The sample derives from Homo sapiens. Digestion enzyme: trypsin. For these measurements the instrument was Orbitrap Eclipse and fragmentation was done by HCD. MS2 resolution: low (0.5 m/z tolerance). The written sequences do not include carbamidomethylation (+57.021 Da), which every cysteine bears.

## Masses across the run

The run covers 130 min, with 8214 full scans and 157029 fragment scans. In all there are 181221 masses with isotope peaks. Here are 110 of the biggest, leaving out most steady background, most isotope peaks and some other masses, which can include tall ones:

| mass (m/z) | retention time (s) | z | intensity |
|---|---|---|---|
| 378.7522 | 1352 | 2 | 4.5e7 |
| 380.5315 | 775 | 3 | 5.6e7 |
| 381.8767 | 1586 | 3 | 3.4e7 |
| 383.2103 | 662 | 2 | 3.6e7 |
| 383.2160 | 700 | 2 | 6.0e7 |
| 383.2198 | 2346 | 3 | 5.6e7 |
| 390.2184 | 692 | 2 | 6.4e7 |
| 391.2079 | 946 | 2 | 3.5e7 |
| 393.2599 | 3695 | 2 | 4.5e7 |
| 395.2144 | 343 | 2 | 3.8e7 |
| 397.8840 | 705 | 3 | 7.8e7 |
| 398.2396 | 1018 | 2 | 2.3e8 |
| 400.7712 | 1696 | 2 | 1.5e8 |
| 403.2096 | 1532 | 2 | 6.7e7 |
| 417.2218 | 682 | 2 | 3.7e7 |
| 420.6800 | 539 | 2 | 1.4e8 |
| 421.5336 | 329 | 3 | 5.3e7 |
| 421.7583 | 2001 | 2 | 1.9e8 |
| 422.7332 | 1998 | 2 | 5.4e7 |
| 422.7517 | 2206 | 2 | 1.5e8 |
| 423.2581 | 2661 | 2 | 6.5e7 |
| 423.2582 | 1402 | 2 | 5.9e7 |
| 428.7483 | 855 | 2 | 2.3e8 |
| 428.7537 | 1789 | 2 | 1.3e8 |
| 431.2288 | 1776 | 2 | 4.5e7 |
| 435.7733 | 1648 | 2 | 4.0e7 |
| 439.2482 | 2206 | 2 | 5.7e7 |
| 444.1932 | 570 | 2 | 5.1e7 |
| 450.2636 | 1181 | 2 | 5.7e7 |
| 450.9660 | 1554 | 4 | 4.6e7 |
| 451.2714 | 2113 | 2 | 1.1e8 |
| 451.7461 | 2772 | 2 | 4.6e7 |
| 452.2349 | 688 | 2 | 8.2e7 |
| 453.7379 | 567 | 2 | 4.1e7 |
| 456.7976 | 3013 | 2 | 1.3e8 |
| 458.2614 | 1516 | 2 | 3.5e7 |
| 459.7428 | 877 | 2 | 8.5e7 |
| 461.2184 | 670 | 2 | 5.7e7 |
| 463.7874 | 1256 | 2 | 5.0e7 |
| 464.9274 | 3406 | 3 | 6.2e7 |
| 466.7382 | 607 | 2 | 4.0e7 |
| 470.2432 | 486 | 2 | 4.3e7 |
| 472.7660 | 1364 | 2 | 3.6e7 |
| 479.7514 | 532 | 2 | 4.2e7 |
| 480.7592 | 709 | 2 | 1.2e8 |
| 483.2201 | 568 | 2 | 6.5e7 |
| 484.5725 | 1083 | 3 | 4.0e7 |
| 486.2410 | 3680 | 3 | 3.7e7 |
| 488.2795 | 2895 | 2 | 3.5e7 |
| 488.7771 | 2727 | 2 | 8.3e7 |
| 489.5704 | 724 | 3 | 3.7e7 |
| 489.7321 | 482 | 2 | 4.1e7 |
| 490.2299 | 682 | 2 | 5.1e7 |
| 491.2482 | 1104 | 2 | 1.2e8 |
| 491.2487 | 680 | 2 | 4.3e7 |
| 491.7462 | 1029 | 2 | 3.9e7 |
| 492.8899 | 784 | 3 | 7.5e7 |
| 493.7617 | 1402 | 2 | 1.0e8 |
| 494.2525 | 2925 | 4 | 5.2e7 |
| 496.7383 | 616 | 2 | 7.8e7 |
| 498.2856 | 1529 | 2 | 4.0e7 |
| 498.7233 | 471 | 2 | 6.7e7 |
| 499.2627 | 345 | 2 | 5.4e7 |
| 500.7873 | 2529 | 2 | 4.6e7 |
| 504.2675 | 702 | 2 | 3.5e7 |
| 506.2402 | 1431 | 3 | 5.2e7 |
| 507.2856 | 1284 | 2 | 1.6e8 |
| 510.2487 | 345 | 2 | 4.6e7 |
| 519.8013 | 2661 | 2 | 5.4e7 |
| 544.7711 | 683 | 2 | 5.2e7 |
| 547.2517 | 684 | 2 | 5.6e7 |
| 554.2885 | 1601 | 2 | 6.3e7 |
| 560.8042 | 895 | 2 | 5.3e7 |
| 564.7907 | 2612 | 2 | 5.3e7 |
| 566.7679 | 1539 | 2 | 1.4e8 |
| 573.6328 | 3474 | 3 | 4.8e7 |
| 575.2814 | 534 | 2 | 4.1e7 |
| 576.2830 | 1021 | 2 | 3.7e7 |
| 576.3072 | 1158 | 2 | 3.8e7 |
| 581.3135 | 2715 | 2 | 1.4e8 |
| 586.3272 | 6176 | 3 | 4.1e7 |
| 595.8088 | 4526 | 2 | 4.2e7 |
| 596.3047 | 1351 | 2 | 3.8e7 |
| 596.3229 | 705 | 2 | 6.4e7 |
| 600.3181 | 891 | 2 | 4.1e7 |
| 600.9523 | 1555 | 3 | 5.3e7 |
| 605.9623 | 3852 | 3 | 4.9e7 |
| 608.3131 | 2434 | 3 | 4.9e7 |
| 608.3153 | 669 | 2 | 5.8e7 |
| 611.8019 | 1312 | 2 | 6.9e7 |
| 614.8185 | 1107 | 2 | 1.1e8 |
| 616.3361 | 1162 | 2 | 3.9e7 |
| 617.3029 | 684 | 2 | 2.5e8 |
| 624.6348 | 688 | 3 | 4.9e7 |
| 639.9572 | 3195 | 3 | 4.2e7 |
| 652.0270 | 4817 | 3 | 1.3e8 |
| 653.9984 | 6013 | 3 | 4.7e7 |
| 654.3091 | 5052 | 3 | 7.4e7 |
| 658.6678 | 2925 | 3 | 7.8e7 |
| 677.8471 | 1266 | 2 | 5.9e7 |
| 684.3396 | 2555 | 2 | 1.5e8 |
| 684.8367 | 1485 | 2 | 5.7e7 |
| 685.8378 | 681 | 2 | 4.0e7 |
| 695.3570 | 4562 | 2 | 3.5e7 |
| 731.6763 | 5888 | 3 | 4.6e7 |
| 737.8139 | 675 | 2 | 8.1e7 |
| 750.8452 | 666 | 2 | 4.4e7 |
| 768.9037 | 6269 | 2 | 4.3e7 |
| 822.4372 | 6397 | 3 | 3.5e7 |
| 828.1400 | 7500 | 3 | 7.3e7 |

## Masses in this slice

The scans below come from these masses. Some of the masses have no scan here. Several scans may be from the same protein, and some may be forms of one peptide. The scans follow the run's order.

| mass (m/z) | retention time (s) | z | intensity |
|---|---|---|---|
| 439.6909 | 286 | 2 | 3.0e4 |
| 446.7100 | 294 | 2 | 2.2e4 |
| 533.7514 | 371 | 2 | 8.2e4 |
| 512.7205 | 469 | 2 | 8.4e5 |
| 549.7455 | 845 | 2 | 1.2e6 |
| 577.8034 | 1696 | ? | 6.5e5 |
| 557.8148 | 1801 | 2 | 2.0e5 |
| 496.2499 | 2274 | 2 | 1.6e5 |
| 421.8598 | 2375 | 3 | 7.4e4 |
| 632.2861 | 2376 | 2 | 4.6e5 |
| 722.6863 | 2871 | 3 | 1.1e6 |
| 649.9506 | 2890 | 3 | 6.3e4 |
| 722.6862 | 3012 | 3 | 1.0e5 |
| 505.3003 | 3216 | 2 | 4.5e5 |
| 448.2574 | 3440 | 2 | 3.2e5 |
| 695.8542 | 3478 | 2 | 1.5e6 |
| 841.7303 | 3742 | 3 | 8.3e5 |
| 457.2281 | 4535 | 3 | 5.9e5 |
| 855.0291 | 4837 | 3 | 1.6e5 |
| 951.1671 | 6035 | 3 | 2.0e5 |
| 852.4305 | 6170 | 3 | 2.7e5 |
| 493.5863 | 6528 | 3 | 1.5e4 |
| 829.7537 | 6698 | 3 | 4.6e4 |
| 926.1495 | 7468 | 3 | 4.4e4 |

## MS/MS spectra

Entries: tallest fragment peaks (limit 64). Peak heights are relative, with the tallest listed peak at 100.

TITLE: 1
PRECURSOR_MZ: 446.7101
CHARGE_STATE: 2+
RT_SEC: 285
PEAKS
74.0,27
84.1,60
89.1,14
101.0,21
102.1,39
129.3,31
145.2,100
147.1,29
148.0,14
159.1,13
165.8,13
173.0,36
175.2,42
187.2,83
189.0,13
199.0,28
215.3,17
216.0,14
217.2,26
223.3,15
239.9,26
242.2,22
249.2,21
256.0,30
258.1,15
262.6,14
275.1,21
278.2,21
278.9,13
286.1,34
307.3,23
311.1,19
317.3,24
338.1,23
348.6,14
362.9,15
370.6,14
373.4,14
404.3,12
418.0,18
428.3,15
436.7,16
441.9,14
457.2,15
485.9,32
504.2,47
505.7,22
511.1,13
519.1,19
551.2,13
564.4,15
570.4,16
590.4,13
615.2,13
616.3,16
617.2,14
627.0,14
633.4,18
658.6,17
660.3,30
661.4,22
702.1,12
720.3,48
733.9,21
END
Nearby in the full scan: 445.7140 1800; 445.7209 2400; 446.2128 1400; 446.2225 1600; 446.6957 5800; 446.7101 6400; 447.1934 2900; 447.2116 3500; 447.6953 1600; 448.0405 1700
Best candidate: TASENSQR, very strong, 98%
Source protein: Inhibitor of nuclear factor kappa-B kinase-interacting protein (IKBIP, Q70UQ0)
Labelled peaks: 175.2 y1 | 504.2 y4 | 633.4 y5 | 317.3 y5²⁺ | 720.3 y6 | 173.0 b2 | 590.4 b6 | 242.2 b3-H2O | 74.0 a1 | 145.2 a2

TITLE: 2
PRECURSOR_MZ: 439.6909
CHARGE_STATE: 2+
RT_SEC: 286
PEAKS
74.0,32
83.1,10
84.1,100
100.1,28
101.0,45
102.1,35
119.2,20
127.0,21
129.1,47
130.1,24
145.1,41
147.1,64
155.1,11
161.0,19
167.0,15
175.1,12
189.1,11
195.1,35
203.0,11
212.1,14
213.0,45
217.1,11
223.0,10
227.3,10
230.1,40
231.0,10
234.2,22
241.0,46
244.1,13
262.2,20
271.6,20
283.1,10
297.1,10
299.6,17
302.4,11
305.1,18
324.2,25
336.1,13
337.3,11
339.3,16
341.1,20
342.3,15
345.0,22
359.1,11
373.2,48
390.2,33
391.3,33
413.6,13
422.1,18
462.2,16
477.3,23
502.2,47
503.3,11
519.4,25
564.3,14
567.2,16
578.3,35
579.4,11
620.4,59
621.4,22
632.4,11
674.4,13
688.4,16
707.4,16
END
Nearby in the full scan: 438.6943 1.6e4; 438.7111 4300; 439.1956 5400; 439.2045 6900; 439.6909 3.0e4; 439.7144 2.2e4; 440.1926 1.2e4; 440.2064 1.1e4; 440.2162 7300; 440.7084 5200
Best candidate: EETQEDK, very strong, 99%
Source protein: Tyrosine-protein phosphatase non-receptor type 1 (PTPN1, P18031)
Labelled peaks: 147.1 y1 | 262.2 y2 | 391.3 y3 | 519.4 y4 | 620.4 y5 | 129.1 y1-H2O | 621.4 y5 M+1

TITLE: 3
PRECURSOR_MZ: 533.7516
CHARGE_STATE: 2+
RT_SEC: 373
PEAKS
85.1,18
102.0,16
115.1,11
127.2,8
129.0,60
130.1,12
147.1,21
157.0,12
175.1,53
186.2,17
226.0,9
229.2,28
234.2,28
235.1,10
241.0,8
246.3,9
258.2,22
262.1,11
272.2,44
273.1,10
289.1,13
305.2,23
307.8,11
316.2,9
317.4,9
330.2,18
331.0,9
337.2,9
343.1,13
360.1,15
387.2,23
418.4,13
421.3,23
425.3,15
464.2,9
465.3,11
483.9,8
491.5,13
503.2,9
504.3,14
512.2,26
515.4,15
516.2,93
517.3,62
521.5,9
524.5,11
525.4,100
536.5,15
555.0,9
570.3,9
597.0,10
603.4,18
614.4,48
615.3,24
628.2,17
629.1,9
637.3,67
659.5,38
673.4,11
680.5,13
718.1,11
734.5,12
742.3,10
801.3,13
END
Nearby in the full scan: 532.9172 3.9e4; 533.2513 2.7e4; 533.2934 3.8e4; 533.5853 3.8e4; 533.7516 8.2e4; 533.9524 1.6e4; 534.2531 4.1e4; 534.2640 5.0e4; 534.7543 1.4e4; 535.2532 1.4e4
Best candidate: RTESEMSAR, very strong, 99%
Source protein: Ankyrin repeat and LEM domain-containing protein 2 (ANKLE2, Q86XL3)
Labelled peaks: 175.1 y1 | 246.3 y2 | 464.2 y4 | 680.5 y6 | 258.2 b2 | 387.2 b3 | 603.4 b5 | 157.0 y1-H2O | 241.0 b2-NH3 | 129.0 a1

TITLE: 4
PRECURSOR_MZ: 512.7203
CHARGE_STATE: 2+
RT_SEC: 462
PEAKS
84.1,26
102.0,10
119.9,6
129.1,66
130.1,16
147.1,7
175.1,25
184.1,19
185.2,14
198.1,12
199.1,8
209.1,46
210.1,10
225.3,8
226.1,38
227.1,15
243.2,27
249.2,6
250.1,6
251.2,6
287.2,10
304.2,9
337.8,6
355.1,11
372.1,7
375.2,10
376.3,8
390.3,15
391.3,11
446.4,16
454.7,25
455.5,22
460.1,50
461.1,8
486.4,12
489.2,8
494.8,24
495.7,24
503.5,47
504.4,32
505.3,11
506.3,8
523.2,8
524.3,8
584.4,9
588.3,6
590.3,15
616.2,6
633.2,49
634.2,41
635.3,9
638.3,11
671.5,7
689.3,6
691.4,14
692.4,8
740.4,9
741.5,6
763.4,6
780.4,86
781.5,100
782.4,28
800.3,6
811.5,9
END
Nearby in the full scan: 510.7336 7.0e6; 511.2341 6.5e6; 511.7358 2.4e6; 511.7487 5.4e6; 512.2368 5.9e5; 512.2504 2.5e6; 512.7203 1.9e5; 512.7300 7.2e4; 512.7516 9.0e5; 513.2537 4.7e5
Best candidate: AGNFDSEER, very strong, 98%
Source protein: Adapter molecule crk (CRK, P46108)
Labelled peaks: 175.1 y1 | 304.2 y2 | 129.1 b2 | 243.2 b3 | 390.3 b4 | 287.2 y2-NH3 | 225.3 b3-H2O | 226.1 b3-NH3 | 372.1 b4-H2O | 503.5 parent-H2O²⁺

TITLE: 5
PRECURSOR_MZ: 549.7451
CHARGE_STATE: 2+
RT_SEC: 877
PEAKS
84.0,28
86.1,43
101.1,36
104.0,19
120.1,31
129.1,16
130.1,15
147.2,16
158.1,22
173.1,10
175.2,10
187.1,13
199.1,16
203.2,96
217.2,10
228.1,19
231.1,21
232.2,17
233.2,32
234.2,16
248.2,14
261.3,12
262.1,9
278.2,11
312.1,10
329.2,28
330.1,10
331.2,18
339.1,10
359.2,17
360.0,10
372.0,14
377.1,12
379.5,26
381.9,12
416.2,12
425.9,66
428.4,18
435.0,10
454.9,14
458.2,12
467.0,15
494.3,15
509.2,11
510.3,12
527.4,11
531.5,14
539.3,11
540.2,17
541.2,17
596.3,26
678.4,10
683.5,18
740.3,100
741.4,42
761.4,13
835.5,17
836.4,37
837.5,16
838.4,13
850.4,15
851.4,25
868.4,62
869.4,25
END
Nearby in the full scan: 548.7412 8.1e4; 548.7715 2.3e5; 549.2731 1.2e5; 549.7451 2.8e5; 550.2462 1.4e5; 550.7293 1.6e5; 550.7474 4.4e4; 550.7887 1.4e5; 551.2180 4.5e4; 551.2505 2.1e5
Best candidate: MVQGSGCFGR, very strong, 99%
Source protein: Natriuretic peptides B (NPPB, P16860)
Labelled peaks: 175.2 y1 | 379.5 y3 | 539.3 y4 | 596.3 y5 | 683.5 y6 | 740.3 y7 | 868.4 y8 | 435.0 y8²⁺ | 231.1 b2 | 359.2 b3 | 416.2 b4 | 203.2 a2 | 331.2 a3 | 850.4 b8-NH3 or y8-H2O | 120.1 imm F | 741.4 y7 M+1 | 869.4 y8 M+1

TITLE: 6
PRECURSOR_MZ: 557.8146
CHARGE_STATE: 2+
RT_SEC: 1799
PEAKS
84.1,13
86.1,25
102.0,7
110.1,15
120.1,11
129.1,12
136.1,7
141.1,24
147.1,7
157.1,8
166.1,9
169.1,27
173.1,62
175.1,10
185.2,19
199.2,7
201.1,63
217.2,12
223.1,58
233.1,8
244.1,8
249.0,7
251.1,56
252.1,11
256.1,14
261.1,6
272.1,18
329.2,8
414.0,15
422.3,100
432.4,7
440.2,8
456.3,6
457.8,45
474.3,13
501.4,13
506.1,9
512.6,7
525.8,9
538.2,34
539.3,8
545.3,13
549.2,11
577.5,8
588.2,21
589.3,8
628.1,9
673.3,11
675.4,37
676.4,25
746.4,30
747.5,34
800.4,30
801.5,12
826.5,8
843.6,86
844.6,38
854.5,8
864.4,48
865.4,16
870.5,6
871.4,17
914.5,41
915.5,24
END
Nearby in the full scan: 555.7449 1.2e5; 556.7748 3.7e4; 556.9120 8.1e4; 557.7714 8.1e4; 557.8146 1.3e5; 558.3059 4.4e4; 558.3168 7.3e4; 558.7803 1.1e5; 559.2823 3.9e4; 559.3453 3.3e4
Best candidate: TVAPASSLNVR, very strong, 99%
Source protein: Granulocyte-macrophage colony-stimulating factor receptor subunit alpha (CSF2RA, P15509)
Labelled peaks: 175.1 y1 | 501.4 y4 | 588.2 y5 | 675.4 y6 | 746.4 y7 | 843.6 y8 | 914.5 y9 | 457.8 y9²⁺ | 201.1 b2 | 272.1 b3 | 440.2 b5 | 157.1 y1-H2O | 256.1 y2-H2O | 329.2 y6-H2O²⁺ | 826.5 y8-NH3 | 173.1 a2 | 244.1 a3 | 422.3 y8²⁺ or b5-H2O | 86.1 imm L/I | 589.3 y5 M+1 | 844.6 y8 M+1 | 915.5 y9 M+1

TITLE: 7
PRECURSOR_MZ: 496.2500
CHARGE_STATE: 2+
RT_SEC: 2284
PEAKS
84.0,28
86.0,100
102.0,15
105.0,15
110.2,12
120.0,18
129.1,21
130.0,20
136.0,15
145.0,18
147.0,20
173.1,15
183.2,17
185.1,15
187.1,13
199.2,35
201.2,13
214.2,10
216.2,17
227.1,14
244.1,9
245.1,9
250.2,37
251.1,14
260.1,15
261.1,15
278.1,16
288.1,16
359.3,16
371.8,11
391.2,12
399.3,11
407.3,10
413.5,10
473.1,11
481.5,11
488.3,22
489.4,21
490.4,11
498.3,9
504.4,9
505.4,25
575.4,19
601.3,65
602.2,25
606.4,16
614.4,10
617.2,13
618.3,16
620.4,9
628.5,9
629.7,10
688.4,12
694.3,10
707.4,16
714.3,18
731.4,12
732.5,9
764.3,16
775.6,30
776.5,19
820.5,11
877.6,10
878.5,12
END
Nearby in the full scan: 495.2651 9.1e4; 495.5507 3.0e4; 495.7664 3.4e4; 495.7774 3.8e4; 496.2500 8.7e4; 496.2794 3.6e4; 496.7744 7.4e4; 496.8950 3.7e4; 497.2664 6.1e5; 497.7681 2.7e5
Best candidate: NYLPPEMK, very strong, 99%
Source protein: Sister chromatid cohesion protein PDS5 homolog B (PDS5B, Q9NTI5)
Labelled peaks: 147.0 y1 | 407.3 y3 | 504.4 y4 | 601.3 y5 | 877.6 y7 | 391.2 b3 | 488.3 b4 | 129.1 y1-H2O | 250.2 a2 | 260.1 b2-H2O or y2-H2O | 278.1 b2 or y2 | 714.3 y6 or b6 | 86.0 imm L/I | 136.0 imm Y | 602.2 y5 M+1

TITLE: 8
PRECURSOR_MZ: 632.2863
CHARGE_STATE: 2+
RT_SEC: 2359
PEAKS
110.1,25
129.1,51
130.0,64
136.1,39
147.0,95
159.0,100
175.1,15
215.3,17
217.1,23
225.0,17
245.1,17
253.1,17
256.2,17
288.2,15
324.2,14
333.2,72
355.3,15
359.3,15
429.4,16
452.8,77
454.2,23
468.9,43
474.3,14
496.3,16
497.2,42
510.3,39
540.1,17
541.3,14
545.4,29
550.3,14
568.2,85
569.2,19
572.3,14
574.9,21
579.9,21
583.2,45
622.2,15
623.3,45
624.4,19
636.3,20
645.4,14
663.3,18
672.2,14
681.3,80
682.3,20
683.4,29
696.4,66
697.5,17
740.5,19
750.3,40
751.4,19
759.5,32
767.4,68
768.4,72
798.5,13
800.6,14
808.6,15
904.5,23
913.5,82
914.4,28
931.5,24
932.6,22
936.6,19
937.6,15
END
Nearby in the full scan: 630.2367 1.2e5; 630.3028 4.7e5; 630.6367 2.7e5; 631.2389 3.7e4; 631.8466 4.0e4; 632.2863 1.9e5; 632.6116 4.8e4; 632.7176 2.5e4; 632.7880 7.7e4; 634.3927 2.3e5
Best candidate: DEDHALSYWK, very strong, 99%
Source protein: Tyrosine-protein phosphatase non-receptor type 1 (PTPN1, P18031)
Labelled peaks: 147.0 y1 | 333.2 y2 | 496.3 y3 | 583.2 y4 | 696.4 y5 | 767.4 y6 | 904.5 y7 | 452.8 y7²⁺ | 510.3 y8²⁺ | 574.9 y9²⁺ | 245.1 b2 | 497.2 b4 | 568.2 b5 | 681.3 b6 | 768.4 b7 | 931.5 b8 | 129.1 y1-H2O | 663.3 b6-H2O | 750.3 b7-H2O | 217.1 a2 | 623.3 parent-H2O²⁺ | 110.1 imm H | 136.1 imm Y | 159.0 imm W | 569.2 b5 M+1 | 682.3 b6 M+1 | 697.5 y5 M+1 | 751.4 b7-H2O M+1

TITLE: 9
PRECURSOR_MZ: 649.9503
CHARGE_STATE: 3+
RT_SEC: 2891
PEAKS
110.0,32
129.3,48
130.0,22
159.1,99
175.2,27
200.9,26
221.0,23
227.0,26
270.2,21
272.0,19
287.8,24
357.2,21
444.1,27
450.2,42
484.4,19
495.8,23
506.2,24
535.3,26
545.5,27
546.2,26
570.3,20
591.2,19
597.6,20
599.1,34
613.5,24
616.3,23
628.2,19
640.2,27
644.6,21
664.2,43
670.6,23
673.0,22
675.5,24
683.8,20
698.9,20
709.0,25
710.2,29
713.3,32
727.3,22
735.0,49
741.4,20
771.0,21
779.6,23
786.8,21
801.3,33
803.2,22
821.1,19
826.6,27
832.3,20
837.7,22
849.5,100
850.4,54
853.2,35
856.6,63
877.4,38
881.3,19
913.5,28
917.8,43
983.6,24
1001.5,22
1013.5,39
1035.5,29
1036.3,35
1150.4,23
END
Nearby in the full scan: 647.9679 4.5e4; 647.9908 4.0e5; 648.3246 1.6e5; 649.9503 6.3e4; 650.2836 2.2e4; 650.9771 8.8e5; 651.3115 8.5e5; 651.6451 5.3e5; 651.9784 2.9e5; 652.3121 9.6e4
Best candidate: DKPEEQWWNAEDSEGK, very strong, 99%
Source protein: Adapter molecule crk (CRK, P46108)
Labelled peaks: 535.3 y5 | 664.2 y6 | 735.0 y7 | 849.5 y8 | 1035.5 y9 | 675.5 y11²⁺ | 853.2 y14²⁺ | 599.1 b5 | 727.3 b6 | 913.5 b7 | 710.2 b6-NH3 | 159.1 imm W | 850.4 y8 M+1

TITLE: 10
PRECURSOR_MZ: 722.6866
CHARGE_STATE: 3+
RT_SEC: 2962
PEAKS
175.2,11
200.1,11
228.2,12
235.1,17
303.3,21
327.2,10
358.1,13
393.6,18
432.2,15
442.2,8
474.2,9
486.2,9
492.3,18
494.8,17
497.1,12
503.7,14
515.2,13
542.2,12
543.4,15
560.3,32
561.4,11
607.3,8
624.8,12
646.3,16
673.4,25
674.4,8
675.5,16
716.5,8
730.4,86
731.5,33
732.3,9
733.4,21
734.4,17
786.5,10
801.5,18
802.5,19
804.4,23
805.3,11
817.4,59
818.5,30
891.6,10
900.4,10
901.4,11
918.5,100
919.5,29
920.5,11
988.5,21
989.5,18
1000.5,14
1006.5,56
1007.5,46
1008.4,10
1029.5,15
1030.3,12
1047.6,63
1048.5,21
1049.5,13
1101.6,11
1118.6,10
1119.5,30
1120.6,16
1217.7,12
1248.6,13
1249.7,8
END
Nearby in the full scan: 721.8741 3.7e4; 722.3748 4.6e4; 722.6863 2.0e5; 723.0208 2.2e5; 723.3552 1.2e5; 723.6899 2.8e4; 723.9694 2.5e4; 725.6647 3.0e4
Best candidate: HPLGSPGSASDLETSGLQEQR, very strong, 99%
Source protein: Natriuretic peptides B (NPPB, P16860)
Labelled peaks: 175.2 y1 | 303.3 y2 | 432.2 y3 | 560.3 y4 | 673.4 y5 | 730.4 y6 | 817.4 y7 | 918.5 y8 | 1047.6 y9 | 235.1 b2 | 492.3 b5 | 646.3 b7 | 733.4 b8 | 804.4 b9 | 1006.5 b11 | 503.7 b11²⁺ | 1119.5 b12 | 1248.6 b13 | 624.8 b13²⁺ | 675.5 b14²⁺ | 1029.5 y9-H2O | 786.5 b9-H2O | 494.8 b11-H2O²⁺ | 1101.6 b12-H2O | 674.4 y5 M+1 | 731.5 y6 M+1 | 805.3 b9 M+1 | 818.5 y7 M+1 | 919.5 y8 M+1 | 1007.5 b11 M+1 | 1030.3 y9-H2O M+1 | 1048.5 y9 M+1 | 1120.6 b12 M+1 | 1249.7 b13 M+1

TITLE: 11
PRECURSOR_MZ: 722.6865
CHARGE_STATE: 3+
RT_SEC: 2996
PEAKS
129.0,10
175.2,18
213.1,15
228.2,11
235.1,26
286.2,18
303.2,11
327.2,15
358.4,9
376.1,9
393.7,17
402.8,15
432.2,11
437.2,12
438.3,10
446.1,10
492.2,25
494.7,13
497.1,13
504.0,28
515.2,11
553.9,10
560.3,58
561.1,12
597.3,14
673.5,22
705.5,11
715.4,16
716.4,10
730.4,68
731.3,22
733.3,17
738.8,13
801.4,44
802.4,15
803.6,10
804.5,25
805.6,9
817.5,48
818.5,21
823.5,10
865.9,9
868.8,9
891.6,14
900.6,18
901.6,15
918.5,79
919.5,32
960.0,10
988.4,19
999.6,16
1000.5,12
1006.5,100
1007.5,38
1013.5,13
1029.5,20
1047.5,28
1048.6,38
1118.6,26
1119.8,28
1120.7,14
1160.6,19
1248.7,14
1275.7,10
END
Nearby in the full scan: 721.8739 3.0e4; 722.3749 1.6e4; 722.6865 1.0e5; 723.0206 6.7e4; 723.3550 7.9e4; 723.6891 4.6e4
Same precursor as scan 10. The peaks in common include that scan's y2, y3, y4, y5, y6, y7, y8 and y9.
Best candidate: HPLGSPGSASDLETSGLQEQR, very strong, 99%
Source protein: Natriuretic peptides B (NPPB, P16860)
Labelled peaks: 175.2 y1 | 303.2 y2 | 432.2 y3 | 560.3 y4 | 673.5 y5 | 730.4 y6 | 817.5 y7 | 918.5 y8 | 1047.5 y9 | 1160.6 y10 | 1275.7 y11 | 235.1 b2 | 492.2 b5 | 733.3 b8 | 804.5 b9 | 402.8 b9²⁺ | 891.6 b10 | 1006.5 b11 | 504.0 b11²⁺ | 1119.8 b12 | 1248.7 b13 | 900.6 y8-H2O | 1029.5 y9-H2O | 715.4 b8-H2O | 437.2 b10-H2O²⁺ | 494.7 b11-H2O²⁺ | 286.2 y2-NH3 or b6-H2O²⁺ | 731.3 y6 M+1 | 805.6 b9 M+1 | 818.5 y7 M+1 | 919.5 y8 M+1 | 1007.5 b11 M+1 | 1120.7 b12 M+1

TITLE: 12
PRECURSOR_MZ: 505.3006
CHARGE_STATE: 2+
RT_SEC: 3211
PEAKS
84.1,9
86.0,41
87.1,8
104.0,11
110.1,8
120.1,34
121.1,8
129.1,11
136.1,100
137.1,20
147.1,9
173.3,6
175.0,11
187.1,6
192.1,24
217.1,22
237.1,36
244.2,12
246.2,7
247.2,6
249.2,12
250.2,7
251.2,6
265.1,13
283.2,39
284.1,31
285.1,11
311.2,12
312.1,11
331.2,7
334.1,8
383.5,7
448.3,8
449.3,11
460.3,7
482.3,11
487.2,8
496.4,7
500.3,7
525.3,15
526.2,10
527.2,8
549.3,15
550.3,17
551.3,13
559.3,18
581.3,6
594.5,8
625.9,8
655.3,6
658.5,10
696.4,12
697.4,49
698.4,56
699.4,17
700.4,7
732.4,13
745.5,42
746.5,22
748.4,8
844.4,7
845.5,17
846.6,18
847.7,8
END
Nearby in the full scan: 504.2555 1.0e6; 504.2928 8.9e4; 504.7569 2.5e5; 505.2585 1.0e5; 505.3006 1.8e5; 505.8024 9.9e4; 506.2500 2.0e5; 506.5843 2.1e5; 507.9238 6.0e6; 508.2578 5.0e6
Best candidate: YTSVVTLVK, very strong, 99%
Source protein: Coenzyme Q-binding protein COQ10 homolog B, mitochondrial (COQ10B, Q9H8M1)
Labelled peaks: 147.1 y1 | 246.2 y2 | 460.3 y4 | 559.3 y5 | 658.5 y6 | 745.5 y7 | 846.6 y8 | 265.1 b2 | 550.3 b5 | 129.1 y1-H2O | 334.1 b3-H2O | 845.5 b8-H2O | 237.1 a2 | 496.4 parent-H2O²⁺ | 86.0 imm L/I | 847.7 y8 M+1

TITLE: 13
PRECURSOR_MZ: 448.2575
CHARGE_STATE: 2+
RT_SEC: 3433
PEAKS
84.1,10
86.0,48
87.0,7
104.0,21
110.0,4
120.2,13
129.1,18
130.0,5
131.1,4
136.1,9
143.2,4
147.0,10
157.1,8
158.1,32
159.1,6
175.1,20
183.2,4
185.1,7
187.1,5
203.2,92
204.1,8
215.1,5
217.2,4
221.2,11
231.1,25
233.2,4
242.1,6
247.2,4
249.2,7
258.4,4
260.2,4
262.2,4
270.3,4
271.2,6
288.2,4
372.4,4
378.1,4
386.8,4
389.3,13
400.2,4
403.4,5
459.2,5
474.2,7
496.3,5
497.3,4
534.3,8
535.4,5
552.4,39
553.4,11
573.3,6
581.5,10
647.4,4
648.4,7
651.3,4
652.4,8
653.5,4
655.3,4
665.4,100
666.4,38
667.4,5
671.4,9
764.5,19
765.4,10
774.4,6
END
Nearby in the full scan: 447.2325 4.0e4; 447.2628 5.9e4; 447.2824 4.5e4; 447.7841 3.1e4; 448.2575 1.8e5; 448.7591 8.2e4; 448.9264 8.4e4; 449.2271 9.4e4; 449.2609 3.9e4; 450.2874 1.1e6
Best candidate: MVLYTLR, very strong, 99%
Source protein: Natriuretic peptides B (NPPB, P16860)
Labelled peaks: 175.1 y1 | 288.2 y2 | 389.3 y3 | 552.4 y4 | 665.4 y5 | 764.5 y6 | 231.1 b2 | 157.1 y1-H2O | 158.1 y1-NH3 | 270.3 y2-H2O | 271.2 y2-NH3 | 534.3 y4-H2O | 647.4 y5-H2O | 648.4 y5-NH3 | 203.2 a2 | 86.0 imm L/I | 136.1 imm Y | 553.4 y4 M+1 | 666.4 y5 M+1 | 765.4 y6 M+1

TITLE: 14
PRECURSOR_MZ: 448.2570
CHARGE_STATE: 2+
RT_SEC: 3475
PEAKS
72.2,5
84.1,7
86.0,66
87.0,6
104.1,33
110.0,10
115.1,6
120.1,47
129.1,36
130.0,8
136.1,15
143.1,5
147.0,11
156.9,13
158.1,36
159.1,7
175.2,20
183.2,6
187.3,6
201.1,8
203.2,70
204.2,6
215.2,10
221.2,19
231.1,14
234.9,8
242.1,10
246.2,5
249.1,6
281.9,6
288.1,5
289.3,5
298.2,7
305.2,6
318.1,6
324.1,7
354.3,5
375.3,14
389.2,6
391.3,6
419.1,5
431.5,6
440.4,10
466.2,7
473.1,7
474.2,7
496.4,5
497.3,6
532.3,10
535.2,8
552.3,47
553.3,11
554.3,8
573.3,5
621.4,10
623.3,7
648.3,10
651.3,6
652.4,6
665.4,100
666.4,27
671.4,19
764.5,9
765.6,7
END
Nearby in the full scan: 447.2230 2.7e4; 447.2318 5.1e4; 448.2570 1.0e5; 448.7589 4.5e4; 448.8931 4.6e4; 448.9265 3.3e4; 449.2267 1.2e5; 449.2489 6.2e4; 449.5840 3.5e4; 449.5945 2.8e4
The same precursor as scan 13. The peaks in common include that scan's b2, y1, y3, y4, y5 and y6.
Best candidate: MVLYTLR, very strong, 99%
Source protein: Natriuretic peptides B (NPPB, P16860)
Labelled peaks: 175.2 y1 | 389.2 y3 | 552.3 y4 | 665.4 y5 | 764.5 y6 | 231.1 b2 | 158.1 y1-NH3 | 648.3 y5-NH3 | 203.2 a2 | 72.2 imm V | 86.0 imm L/I | 136.1 imm Y | 553.3 y4 M+1 | 666.4 y5 M+1

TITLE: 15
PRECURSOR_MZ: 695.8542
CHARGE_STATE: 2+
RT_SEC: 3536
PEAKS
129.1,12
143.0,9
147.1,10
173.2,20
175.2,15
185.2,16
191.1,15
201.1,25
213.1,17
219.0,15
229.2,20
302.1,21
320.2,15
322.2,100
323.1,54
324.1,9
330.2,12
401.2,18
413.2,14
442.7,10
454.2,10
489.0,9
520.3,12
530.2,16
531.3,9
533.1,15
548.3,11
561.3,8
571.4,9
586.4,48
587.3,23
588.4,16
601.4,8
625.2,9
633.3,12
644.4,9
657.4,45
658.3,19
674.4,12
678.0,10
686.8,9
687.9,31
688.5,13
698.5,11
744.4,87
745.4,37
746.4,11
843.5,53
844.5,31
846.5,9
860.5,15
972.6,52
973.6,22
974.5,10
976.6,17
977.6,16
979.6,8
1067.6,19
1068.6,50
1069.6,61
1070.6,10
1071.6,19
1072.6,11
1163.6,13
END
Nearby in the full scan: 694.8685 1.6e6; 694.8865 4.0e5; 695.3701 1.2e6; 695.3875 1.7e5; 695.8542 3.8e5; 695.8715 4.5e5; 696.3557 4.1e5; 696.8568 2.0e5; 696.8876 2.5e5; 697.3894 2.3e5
Best candidate: SMTVEVSAPSGIGR, very strong, 99%
Source protein: Pregnancy-specific beta-1-glycoprotein 5 (PSG5, Q15238)
Labelled peaks: 175.2 y1 | 586.4 y6 | 657.4 y7 | 744.4 y8 | 843.5 y9 | 972.6 y10 | 1071.6 y11 | 219.0 b2 | 320.2 b3 | 548.3 b5 | 201.1 b2-H2O | 302.1 b3-H2O | 401.2 b4-H2O | 530.2 b5-H2O | 191.1 a2 | 520.3 a5 | 686.8 parent-H2O²⁺ | 587.3 y6 M+1 | 658.3 y7 M+1 | 745.4 y8 M+1 | 844.5 y9 M+1 | 973.6 y10 M+1 | 1072.6 y11 M+1

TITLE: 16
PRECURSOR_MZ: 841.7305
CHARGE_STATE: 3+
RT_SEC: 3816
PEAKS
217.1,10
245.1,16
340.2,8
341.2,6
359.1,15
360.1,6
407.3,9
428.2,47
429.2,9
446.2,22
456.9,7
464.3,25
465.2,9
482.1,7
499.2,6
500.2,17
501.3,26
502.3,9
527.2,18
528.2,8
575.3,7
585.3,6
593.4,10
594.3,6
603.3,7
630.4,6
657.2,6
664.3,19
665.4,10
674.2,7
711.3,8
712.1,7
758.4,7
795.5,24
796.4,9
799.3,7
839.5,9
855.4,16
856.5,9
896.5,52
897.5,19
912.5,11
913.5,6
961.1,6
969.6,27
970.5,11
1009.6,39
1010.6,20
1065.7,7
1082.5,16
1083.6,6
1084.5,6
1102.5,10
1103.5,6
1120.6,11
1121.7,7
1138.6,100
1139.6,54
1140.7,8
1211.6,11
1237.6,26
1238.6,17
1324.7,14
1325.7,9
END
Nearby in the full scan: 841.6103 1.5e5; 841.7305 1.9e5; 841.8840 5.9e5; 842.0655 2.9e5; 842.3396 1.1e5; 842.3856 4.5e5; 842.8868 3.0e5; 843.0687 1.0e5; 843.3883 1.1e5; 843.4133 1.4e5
Best candidate: VETGSEPGDTEPLELGGPGAEPEQK, strong, 90%
Source protein: Hypoxia up-regulated protein 1 (HYOU1, Q9Y4L1)
Labelled peaks: 501.3 y4 | 630.4 y5 | 758.4 y7 | 855.4 y8 | 428.2 y8²⁺ | 912.5 y9 | 456.9 y9²⁺ | 969.6 y10 | 1082.5 y11 | 1211.6 y12 | 1324.7 y13 | 711.3 y14²⁺ | 961.1 y19²⁺ | 603.3 b6 | 1102.5 b11 | 585.3 b6-H2O | 1084.5 b11-H2O | 575.3 a6 | 502.3 y4 M+1 | 856.5 y8 M+1 | 913.5 y9 M+1 | 970.5 y10 M+1 | 1083.6 y11 M+1 | 1103.5 b11 M+1 | 1325.7 y13 M+1

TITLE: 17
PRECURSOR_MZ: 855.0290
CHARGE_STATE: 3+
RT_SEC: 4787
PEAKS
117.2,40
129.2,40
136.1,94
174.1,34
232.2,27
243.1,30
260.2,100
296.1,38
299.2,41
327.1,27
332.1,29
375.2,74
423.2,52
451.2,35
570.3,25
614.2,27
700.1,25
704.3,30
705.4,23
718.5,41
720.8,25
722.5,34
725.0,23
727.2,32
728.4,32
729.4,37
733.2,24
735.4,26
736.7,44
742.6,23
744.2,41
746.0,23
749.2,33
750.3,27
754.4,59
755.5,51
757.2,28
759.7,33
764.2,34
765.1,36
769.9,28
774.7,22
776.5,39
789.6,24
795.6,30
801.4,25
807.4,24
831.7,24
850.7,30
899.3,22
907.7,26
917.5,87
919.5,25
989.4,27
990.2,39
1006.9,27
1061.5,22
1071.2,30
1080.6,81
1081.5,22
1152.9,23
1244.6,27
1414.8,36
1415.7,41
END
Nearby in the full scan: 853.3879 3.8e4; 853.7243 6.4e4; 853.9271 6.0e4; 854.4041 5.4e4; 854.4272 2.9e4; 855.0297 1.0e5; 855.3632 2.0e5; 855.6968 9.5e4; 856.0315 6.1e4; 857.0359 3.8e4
Best candidate: VCYYYDGDIGNYYYGQGHPMK, very strong, 99%
Source protein: Histone deacetylase 2 (HDAC2, Q92769)
Labelled peaks: 375.2 y3 | 754.4 y7 | 917.5 y8 | 1080.6 y9 | 1414.8 y12 | 764.2 y13²⁺ | 850.7 y15²⁺ | 907.7 y16²⁺ | 1071.2 y18²⁺ | 1152.9 y19²⁺ | 260.2 b2 | 423.2 b3 | 742.6 b12²⁺ | 129.2 y1-H2O | 243.1 b2-NH3 | 232.2 a2 | 136.1 imm Y | 1081.5 y9 M+1

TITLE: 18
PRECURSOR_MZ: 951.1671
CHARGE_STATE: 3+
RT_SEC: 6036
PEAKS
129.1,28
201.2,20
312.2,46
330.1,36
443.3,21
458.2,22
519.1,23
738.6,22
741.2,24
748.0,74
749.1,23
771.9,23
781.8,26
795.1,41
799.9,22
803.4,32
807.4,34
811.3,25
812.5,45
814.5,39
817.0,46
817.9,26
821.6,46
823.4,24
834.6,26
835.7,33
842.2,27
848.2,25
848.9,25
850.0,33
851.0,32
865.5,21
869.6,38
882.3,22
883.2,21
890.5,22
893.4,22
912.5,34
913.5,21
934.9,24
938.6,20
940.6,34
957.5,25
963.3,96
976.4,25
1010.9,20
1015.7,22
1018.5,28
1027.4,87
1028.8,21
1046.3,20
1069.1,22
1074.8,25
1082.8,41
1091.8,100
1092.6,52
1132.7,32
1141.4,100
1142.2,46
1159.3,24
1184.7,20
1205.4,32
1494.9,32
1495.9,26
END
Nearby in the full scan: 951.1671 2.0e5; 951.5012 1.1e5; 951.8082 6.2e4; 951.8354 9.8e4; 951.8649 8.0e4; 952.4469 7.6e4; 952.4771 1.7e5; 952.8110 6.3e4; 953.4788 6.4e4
Best candidate: LSELQVEQTSLEPLQESPRPTGVWK, very strong, 99%
Source protein: Natriuretic peptides B (NPPB, P16860)
Labelled peaks: 940.6 y8 | 1494.9 y13 | 748.0 y13²⁺ | 812.5 y14²⁺ | 912.5 y16²⁺ | 963.3 y17²⁺ | 1091.8 y19²⁺ | 1141.4 y20²⁺ | 1205.4 y21²⁺ | 201.2 b2 | 330.1 b3 | 443.3 b4 | 1028.8 b9 | 848.9 b15²⁺ | 129.1 y1-H2O | 312.2 b3-H2O | 1027.4 y9 or y18²⁺ | 1082.8 b19²⁺ or y19-H2O²⁺ | 1495.9 y13 M+1

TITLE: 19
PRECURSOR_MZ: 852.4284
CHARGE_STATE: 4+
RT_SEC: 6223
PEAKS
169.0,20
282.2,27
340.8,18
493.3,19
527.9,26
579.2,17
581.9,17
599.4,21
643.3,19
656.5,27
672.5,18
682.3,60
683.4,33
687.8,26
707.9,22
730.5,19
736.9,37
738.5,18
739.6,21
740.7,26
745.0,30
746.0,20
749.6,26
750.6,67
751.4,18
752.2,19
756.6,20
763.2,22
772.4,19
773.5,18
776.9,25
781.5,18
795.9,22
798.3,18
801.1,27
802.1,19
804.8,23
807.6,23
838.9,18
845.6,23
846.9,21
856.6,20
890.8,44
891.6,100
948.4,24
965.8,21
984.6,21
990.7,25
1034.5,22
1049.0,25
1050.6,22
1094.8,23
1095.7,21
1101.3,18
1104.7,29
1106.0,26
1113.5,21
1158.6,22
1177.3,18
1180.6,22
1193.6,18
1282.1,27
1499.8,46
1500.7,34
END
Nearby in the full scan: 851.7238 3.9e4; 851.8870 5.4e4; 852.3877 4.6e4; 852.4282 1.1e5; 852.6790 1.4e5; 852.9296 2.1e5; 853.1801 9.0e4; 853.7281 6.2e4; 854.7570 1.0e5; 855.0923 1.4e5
Best candidate: GSRPGPAGTMAAGSITTLPALPEDGGSGAFPPGHFK, strong, 90%
Source protein: Fibroblast growth factor 2 (FGF2, P09038)
Labelled peaks: 682.3 y6 | 1101.3 y11 | 1158.6 y12 | 1499.8 y15 | 750.6 y15²⁺ | 890.8 y18²⁺ | 1049.0 y21²⁺ | 1177.3 y24²⁺ | 340.8 b8²⁺ | 781.5 b9 | 527.9 b12²⁺ | 656.5 b15²⁺ | 1180.6 b14-H2O | 683.4 y6 M+1 | 1500.7 y15 M+1

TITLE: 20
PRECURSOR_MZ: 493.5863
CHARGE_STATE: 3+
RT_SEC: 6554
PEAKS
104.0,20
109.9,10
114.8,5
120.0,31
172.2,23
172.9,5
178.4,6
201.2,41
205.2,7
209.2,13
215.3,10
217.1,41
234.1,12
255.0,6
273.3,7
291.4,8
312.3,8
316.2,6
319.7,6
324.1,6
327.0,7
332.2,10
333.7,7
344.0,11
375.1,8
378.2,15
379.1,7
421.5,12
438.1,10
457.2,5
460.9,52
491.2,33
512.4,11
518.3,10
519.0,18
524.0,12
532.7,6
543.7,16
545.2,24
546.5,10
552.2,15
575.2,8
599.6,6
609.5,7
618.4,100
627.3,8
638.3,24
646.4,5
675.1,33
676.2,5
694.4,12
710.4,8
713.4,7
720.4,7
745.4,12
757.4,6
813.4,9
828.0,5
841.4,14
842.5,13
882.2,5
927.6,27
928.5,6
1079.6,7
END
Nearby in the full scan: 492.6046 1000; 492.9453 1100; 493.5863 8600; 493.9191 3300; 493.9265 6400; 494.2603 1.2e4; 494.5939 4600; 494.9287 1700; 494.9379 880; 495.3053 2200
Best candidate: DLWHAAFFLSGSK, very strong, 99%
Source protein: Protein PHTF2 (PHTF2, Q8N3S3)
Labelled peaks: 234.1 y2 | 378.2 y4 | 491.2 y5 | 638.3 y6 | 319.7 y6²⁺ | 927.6 y9 | 532.7 y10²⁺ | 552.2 b4 | 312.3 b5²⁺ | 694.4 b6 | 841.4 b7 | 421.5 b7²⁺ | 217.1 y2-NH3 | 524.0 y10-H2O²⁺ | 201.2 a2 | 109.9 imm H | 120.0 imm F | 928.5 y9 M+1

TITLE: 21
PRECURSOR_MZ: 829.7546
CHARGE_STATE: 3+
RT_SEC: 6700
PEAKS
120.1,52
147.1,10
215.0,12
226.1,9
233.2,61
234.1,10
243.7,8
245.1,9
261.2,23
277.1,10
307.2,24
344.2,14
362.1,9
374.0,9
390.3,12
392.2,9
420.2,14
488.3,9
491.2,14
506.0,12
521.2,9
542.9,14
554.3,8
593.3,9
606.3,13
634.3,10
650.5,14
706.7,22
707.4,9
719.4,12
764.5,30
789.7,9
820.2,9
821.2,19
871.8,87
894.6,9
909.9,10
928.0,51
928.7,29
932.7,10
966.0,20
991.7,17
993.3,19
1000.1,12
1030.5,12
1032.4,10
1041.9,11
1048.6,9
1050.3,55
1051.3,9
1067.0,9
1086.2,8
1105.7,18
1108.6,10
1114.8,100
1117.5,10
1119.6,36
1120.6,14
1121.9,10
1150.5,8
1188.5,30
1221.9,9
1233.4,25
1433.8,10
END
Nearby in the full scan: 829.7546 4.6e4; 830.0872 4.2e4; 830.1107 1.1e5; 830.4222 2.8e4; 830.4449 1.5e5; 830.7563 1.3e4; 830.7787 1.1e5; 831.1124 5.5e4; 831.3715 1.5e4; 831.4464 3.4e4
Best candidate: unknown

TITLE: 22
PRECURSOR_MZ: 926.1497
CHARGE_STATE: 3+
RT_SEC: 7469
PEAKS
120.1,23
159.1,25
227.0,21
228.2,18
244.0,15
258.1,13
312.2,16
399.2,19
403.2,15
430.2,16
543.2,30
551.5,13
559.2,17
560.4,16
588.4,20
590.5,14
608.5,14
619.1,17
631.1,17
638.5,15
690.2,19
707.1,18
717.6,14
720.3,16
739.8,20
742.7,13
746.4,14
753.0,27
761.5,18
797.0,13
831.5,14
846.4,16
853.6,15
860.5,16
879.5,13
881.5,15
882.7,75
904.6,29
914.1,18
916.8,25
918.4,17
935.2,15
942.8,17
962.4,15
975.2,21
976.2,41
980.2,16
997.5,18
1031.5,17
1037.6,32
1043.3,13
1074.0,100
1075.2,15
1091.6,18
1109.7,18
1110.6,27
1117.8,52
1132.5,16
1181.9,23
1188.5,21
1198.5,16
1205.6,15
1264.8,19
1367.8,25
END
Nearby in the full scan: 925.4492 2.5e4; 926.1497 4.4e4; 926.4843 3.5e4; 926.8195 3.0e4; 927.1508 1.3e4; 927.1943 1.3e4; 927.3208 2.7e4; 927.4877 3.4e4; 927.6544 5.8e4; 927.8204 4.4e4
Best candidate: LNWESPVDAPWLGTVLHVALECLR as its M+1 isotope, very strong, 99%
Source protein: Methionine--tRNA ligase, mitochondrial (MARS2, Q96GW9)
Labelled peaks: 690.2 y5 | 761.5 y6 | 860.5 y7 | 997.5 y8 | 1110.6 y9 | 1367.8 y12 | 882.7 y15²⁺ | 1074.0 y19²⁺ | 1181.9 y21²⁺ | 543.2 b4 | 159.1 imm W

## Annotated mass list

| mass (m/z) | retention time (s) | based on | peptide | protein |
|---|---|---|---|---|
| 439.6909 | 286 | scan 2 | EETQEDK | PTPN1 |
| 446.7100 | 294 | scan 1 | TASENSQR | IKBIP |
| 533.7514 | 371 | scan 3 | RTESEMSAR | ANKLE2 |
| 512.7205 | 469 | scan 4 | AGNFDSEER | CRK |
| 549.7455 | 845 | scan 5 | MVQGSGCFGR | NPPB |
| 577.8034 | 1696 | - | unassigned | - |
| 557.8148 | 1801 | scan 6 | TVAPASSLNVR | CSF2RA |
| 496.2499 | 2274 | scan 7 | NYLPPEMK | PDS5B |
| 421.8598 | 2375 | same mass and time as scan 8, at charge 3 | DEDHALSYWK | PTPN1 |
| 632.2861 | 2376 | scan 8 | DEDHALSYWK | PTPN1 |
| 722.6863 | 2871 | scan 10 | HPLGSPGSASDLETSGLQEQR | NPPB |
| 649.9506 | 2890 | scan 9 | DKPEEQWWNAEDSEGK | CRK |
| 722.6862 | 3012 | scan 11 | HPLGSPGSASDLETSGLQEQR | NPPB |
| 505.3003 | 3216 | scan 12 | YTSVVTLVK | COQ10B |
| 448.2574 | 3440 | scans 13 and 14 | MVLYTLR | NPPB |
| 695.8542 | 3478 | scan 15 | SMTVEVSAPSGIGR | PSG5 |
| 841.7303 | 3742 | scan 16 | VETGSEPGDTEPLELGGPGAEPEQK | HYOU1 |
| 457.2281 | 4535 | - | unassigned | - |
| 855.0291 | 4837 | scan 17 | VCYYYDGDIGNYYYGQGHPMK | HDAC2 |
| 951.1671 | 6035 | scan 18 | LSELQVEQTSLEPLQESPRPTGVWK | NPPB |
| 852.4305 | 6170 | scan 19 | GSRPGPAGTMAAGSITTLPALPEDGGSGAFPPGHFK | FGF2 |
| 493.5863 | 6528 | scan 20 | DLWHAAFFLSGSK | PHTF2 |
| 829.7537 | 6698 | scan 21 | unassigned | - |
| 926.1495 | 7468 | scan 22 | LNWESPVDAPWLGTVLHVALECLR as its M+1 isotope | MARS2 |

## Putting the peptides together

- Scans 2 and 8: 2 peptides of Tyrosine-protein phosphatase non-receptor type 1 (PTPN1, P18031). These scans cover residues 336-342 and 398-407 of its 435 residues.
- Scans 4 and 9: 2 peptides of Adapter molecule crk (CRK, P46108). These scans cover residues 2-10 and 163-178 of its 304 residues.
- Scans 5, 10, 11, 13, 14 and 18: 4 peptides of Natriuretic peptides B (NPPB, P16860). These scans cover residues 27-47, 54-78, 93-99 and 106-115 of its 134 residues.